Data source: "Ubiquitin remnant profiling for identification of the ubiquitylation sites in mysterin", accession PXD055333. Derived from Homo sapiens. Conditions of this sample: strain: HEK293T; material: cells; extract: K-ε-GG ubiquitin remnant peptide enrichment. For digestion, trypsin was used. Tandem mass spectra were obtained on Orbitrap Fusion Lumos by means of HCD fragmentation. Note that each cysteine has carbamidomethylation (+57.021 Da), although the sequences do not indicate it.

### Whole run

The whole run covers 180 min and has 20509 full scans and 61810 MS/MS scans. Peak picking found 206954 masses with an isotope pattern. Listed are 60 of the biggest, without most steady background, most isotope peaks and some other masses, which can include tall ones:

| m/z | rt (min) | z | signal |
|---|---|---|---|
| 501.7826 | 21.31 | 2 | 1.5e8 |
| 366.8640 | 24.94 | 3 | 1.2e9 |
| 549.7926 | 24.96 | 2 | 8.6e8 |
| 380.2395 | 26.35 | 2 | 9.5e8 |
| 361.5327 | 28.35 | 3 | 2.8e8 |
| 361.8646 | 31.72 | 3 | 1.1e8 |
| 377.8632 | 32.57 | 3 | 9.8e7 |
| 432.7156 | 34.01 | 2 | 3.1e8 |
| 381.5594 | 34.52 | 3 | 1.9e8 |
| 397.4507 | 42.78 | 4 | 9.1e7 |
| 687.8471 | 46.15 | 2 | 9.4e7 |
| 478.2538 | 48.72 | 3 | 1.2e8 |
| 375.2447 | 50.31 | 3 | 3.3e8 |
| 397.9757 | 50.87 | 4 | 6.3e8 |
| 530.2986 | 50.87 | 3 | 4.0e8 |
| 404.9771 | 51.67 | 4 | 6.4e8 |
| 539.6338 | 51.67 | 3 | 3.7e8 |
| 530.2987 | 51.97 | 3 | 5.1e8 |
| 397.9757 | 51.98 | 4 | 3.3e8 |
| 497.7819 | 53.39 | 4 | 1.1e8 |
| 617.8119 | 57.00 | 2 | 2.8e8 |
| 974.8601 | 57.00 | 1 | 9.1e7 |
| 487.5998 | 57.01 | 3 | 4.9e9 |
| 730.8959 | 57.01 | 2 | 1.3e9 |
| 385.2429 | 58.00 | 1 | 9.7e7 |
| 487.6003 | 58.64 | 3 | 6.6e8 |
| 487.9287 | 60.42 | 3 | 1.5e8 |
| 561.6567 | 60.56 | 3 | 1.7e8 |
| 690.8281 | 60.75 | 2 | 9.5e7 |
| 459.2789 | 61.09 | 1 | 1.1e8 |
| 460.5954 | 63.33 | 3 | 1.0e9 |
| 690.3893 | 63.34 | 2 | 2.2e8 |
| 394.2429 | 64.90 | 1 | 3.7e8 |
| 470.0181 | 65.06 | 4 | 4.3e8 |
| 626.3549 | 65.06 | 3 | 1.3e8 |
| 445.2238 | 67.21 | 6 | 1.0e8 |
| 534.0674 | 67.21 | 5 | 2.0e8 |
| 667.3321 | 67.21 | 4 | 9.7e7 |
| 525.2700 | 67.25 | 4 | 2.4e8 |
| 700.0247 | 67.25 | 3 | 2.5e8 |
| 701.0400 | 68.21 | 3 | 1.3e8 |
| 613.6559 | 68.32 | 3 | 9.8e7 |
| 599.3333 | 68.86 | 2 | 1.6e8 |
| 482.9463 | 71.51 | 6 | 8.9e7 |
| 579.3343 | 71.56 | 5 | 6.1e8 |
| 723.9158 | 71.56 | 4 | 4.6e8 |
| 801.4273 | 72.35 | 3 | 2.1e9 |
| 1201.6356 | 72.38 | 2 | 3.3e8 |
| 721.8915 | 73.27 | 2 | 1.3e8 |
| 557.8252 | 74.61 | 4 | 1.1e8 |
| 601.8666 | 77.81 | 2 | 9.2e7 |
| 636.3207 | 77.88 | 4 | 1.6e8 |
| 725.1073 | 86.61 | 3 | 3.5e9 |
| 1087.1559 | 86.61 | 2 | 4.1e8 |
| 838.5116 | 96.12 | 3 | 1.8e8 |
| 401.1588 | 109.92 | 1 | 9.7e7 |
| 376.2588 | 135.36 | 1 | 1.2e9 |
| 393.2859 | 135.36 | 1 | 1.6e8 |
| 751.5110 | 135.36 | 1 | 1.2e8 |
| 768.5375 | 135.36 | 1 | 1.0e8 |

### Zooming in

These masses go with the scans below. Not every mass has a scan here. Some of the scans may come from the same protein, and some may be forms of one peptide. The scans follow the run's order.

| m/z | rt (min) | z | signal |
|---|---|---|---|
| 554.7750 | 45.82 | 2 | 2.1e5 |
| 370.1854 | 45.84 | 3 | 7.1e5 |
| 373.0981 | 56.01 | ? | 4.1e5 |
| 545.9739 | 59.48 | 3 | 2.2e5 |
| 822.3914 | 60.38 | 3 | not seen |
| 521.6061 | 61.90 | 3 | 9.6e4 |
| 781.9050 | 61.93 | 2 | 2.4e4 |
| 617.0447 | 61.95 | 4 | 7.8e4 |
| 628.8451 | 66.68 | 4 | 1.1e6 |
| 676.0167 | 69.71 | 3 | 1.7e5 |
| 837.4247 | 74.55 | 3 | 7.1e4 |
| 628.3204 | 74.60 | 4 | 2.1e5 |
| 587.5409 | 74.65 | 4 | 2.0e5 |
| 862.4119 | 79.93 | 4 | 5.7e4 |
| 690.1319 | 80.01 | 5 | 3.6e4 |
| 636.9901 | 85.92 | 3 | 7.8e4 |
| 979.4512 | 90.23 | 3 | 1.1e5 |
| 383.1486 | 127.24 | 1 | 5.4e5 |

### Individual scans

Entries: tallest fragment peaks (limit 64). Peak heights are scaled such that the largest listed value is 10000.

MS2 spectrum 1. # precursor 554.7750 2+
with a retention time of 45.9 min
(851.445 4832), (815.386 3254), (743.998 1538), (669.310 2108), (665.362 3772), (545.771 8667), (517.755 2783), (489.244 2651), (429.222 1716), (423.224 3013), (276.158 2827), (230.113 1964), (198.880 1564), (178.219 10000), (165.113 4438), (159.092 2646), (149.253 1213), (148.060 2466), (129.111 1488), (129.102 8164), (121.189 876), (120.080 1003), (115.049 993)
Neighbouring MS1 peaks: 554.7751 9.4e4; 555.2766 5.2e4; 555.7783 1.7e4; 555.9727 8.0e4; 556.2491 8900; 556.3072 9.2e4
Peak labels: 148.060 = y1 +E, 276.158 = y2 +K, 423.224 = y3 +F, 665.362 = y4 +K(+114.04), 851.445 = y5 +W, 669.310 = b4-NH3, 815.386 = b5-H2O, 230.113 = a2, 545.771 = precursor-H2O 2+, 429.222 = int(WK(+114.04)), 120.080 = Imm-F, 159.092 = Imm-W
Call: QEWK(+114.04)FKE
ID confidence: 99%
Runners-up: none found
Protein: Anaphase-promoting complex subunit 11 (ANAPC11, Q9NYG5)

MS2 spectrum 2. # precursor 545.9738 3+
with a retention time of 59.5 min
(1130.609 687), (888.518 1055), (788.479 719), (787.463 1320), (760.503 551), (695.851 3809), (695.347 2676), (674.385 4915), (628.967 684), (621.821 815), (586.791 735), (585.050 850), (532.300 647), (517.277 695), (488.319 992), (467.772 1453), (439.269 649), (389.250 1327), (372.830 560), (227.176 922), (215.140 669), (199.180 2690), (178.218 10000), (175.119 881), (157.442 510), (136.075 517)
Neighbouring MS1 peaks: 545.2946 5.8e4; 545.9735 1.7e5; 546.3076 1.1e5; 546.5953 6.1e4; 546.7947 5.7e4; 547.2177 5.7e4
Peak labels: 175.119 = y1 +R, 389.250 = y3 +IT, 488.319 = y4 +V, 674.385 = y6 +EG, 787.463 = y7 +L, 888.518 = y8 +T
Call: K(+114.04)TEFKTLEGVITR
ID confidence: 75%
Runners-up: KTEFK(+114.04)TLEGVITR - 25%
Positional isomers that this scan does not fully resolve.
Protein: DNA repair protein RAD50 (RAD50, Q92878)

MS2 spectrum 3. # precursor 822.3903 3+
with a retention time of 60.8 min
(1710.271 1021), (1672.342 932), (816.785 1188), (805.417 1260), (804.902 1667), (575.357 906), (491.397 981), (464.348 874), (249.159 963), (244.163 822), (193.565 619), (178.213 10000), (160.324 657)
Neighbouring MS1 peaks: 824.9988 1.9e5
Peak labels: 244.163 = y2 +PK, 804.902 = y14 2+, 249.159 = a2
Call: YICTGDFPPGTK(+114.04)GNTFVHDPK
ID confidence: 60%
Runners-up: none found
Protein: DNA repair protein RAD50 (RAD50, Q92878), if the peptide is right

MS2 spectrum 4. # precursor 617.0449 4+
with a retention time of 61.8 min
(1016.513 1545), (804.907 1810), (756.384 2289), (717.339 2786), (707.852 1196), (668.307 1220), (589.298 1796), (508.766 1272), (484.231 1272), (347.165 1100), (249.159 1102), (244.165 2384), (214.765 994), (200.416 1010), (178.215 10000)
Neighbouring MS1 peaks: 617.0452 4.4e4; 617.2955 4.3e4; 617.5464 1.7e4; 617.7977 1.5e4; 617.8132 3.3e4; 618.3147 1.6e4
Peak labels: 244.165 = y2 +PK, 707.852 = y12 2+, 756.384 = y13 2+ +P, 804.907 = y14 2+ +P, 717.339 = b12-H2O 2+, 249.159 = a2
Call: YICTGDFPPGTK(+114.04)GNTFVHDPK
ID confidence: 60%
Runners-up: none found
Protein: DNA repair protein RAD50 (RAD50, Q92878), if the peptide is right

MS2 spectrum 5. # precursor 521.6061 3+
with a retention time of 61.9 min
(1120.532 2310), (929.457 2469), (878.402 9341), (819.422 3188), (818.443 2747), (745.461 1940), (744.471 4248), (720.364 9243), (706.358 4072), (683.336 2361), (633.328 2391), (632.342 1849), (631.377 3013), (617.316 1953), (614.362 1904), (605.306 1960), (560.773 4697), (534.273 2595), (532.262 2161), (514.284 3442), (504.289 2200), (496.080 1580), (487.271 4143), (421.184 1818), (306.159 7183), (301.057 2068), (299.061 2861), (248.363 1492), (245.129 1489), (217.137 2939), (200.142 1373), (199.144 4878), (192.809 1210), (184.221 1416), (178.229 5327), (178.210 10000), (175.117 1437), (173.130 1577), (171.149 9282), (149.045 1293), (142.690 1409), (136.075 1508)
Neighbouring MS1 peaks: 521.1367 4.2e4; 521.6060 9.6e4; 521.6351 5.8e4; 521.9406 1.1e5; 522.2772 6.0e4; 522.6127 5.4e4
Peak labels: 175.117 = y1 +R, 306.159 = y2 +M, 421.184 = y3 +D, 534.273 = y4 +L, 605.306 = y5 +A, 706.358 = y6 +T, 878.402 = y8 +GD, 1120.532 = y9 +K(+114.04), 560.773 = y9 2+, 617.316 = y10 2+ +L, 199.144 = b2 +VV, 171.149 = a2, 487.271 = int(MLK(+114.04))
Call: VVMLK(+114.04)GDTALDMR
ID confidence: 99%
Runners-up: none found
Protein: DNA repair protein RAD50 (RAD50, Q92878)

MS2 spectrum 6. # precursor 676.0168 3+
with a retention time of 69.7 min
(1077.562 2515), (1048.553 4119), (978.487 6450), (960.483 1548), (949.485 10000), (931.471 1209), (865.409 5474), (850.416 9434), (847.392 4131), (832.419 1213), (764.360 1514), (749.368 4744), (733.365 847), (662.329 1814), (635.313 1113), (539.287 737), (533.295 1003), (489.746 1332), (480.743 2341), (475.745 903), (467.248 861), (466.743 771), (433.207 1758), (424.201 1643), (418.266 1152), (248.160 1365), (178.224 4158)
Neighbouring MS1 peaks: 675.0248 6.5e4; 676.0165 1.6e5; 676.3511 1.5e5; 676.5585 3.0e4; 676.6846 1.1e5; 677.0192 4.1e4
Peak labels: 248.160 = y2 +TK, 418.266 = y4 +GI, 533.295 = y5 +D, 662.329 = y6 +E, 749.368 = y7 +S, 850.416 = y8 +T, 949.485 = y9 +V, 1048.553 = y10 +V, 635.313 = b5, 764.360 = b6 +E, 865.409 = b7 +T, 433.207 = b7 2+, 978.487 = b8 +L, 489.746 = b8 2+, 1077.562 = b9 +V, 539.287 = b9 2+, 931.471 = y9-H2O, 847.392 = b7-H2O, 424.201 = b7-H2O 2+, 960.483 = b8-H2O, 480.743 = b8-H2O 2+
Call: K(+114.04)STGFETLVVTSEDGITK
ID confidence: 99%
Runners-up: none found
Protein: Enoyl-CoA delta isomerase 2 (ECI2, O75521)

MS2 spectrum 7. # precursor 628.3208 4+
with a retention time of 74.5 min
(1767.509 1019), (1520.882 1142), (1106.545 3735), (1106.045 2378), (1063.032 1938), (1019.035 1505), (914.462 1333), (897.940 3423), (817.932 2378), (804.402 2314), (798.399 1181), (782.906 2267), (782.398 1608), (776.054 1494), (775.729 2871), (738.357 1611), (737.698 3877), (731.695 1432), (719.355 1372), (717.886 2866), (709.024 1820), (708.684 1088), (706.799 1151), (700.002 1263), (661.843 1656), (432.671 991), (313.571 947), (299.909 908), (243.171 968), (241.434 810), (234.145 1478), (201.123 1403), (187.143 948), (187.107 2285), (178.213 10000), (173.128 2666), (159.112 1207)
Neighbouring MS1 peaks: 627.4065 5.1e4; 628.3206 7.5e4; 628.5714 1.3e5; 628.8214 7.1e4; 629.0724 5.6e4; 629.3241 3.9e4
Peak labels: 234.145 = y2 +SK, 717.886 = y13 2+, 782.398 = y14 2+ +E, 817.932 = y15 2+ +A, 897.940 = y16 2+ +C, 708.684 = y18 3+ +SK(+114.04), 1106.045 = y19 2+ +S, 737.698 = y19 3+, 804.402 = y21 3+ +SL, 187.107 = b2 +VS, 159.112 = a2, 709.024 = y18 3+ iso1, 782.906 = y14 2+ iso1, 1106.545 = y19 2+ iso1
Call: VSLSSK(+114.04)CAEIDREMISSLGVSK
ID confidence: 90%
Runners-up: none found
Protein: DNA repair protein RAD50 (RAD50, Q92878)

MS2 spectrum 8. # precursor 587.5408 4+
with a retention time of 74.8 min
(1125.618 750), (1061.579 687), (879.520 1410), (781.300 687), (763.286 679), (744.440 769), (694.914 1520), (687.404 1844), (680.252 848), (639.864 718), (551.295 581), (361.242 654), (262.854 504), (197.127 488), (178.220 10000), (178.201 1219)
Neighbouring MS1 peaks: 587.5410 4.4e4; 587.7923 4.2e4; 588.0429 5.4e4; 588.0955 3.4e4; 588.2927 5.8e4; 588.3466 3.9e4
Peak labels: 361.242 = y3 +TLK, 879.520 = y7, 694.914 = y11 2+, 680.252 = b6-H2O, 781.300 = b7-H2O
Call: ECGHDVTCPVAK(+114.04)EIIYTLK
ID confidence: 60%
Runners-up: none found
Protein: Gamma-tubulin complex component 2 (TUBGCP2, Q9BSJ2), if the peptide is right

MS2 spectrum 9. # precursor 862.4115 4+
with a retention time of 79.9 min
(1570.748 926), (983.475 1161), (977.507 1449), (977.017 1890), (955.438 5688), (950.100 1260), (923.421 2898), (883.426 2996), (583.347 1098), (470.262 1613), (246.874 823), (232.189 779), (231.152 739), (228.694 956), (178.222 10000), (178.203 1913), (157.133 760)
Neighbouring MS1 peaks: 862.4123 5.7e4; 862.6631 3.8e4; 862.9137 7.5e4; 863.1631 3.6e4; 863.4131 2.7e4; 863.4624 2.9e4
Peak labels: 883.426 = y13 2+, 955.438 = y23 3+, 470.262 = b5, 583.347 = b6 +L, 157.133 = a2
Call: AIVDALPPPCESACTVPTDVDKWFHHQK(+114.04)N
ID confidence: 35%
Runners-up: AIVDALPPPCESACTVPTDVDK(+114.04)WFHHQKN - 25%
Positional isomers that this scan does not fully resolve.
Protein: Inorganic pyrophosphatase (PPA1, Q15181), if the peptide is right

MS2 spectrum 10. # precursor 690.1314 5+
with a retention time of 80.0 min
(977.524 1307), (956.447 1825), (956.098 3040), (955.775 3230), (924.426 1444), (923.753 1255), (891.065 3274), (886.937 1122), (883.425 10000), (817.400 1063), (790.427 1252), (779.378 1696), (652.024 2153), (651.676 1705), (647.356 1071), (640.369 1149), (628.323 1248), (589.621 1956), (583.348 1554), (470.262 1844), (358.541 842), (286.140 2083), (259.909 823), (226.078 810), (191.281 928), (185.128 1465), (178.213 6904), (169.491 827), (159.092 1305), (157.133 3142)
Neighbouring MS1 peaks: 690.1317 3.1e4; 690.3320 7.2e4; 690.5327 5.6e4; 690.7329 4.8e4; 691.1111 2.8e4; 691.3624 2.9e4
Peak labels: 883.425 = y13 2+, 185.128 = b2 +AI, 470.262 = b5 +VDA, 583.348 = b6 +L, 157.133 = a2, 286.140 = int(VDA), 159.092 = Imm-W
Call: AIVDALPPPCESACTVPTDVDKWFHHQK(+114.04)N
ID confidence: 35%
Runners-up: AIVDALPPPCESACTVPTDVDK(+114.04)WFHHQKN - 25%
Positional isomers that this scan does not fully resolve.
Protein: Inorganic pyrophosphatase (PPA1, Q15181), if the peptide is right

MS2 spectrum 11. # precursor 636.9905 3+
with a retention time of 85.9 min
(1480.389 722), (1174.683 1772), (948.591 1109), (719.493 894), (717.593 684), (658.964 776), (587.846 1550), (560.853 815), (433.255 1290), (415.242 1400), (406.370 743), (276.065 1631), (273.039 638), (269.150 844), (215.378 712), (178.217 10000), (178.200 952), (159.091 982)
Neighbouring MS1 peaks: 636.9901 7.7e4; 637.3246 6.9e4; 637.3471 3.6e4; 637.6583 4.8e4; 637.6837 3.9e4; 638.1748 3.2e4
Peak labels: 948.591 = y7, 1174.683 = y9 +PE, 587.846 = y9 2+, 276.065 = b2 +DC
Call: DCMLTNPELLK(+114.04)VFSK
ID confidence: 40%
Runners-up: DCMLTNPELLKVFSK(+114.04) - 20%
Positional isomers that this scan does not fully resolve.
Protein: Gamma-tubulin complex component 2 (TUBGCP2, Q9BSJ2), if the peptide is right

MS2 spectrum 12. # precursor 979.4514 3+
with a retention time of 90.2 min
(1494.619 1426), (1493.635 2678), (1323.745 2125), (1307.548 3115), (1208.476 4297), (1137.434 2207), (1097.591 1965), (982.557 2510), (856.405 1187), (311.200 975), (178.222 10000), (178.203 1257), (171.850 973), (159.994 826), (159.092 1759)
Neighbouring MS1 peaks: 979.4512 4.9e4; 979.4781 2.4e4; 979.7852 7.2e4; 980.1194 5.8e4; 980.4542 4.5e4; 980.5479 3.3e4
Peak labels: 1137.434 = y9, 1208.476 = y10 +A, 1307.548 = y11 +V, 1493.635 = y12 +W, 159.092 = Imm-W
Call: IK(+114.04)CWNGVATWLWVANDENCGICR
ID confidence: 60%
Runners-up: none found
Protein: Anaphase-promoting complex subunit 11 (ANAPC11, Q9NYG5), if the peptide is right

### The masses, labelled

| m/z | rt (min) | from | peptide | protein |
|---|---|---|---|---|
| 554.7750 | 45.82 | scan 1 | QEWK(+114.04)FKE | ANAPC11 |
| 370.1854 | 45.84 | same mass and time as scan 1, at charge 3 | QEWK(+114.04)FKE | ANAPC11 |
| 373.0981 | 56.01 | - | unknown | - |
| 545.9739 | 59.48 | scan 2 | K(+114.04)TEFKTLEGVITR (site uncertain) | RAD50 |
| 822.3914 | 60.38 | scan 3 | YICTGDFPPGTK(+114.04)GNTFVHDPK (uncertain) | RAD50, if the peptide is right |
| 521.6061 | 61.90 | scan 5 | VVMLK(+114.04)GDTALDMR | RAD50 |
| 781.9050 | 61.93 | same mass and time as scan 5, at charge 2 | VVMLK(+114.04)GDTALDMR | RAD50 |
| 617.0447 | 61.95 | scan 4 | YICTGDFPPGTK(+114.04)GNTFVHDPK (uncertain) | RAD50, if the peptide is right |
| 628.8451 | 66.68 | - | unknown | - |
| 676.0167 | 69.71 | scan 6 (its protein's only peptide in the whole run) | K(+114.04)STGFETLVVTSEDGITK | ECI2 (rests on one peptide) |
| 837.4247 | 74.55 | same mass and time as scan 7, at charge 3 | VSLSSK(+114.04)CAEIDREMISSLGVSK | RAD50 |
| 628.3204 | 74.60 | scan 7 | VSLSSK(+114.04)CAEIDREMISSLGVSK | RAD50 |
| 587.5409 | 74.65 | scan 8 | ECGHDVTCPVAK(+114.04)EIIYTLK (uncertain) | TUBGCP2, if the peptide is right |
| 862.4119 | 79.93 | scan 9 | AIVDALPPPCESACTVPTDVDKWFHHQK(+114.04)N (only a guess) | PPA1, if the peptide is right |
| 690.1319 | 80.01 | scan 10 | AIVDALPPPCESACTVPTDVDKWFHHQK(+114.04)N (only a guess) | PPA1, if the peptide is right |
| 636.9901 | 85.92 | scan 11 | DCMLTNPELLK(+114.04)VFSK (only a guess) | TUBGCP2, if the peptide is right |
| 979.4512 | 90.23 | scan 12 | IK(+114.04)CWNGVATWLWVANDENCGICR (uncertain) | ANAPC11, if the peptide is right |
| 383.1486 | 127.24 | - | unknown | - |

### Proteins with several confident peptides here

- Scans 2, 5 and 7: 3 peptides of DNA repair protein RAD50 (RAD50, Q92878). These scans cover residues 108-120, 127-148 and 1186-1198 of its 1312 residues. Scans 3 and 4 may belong here too.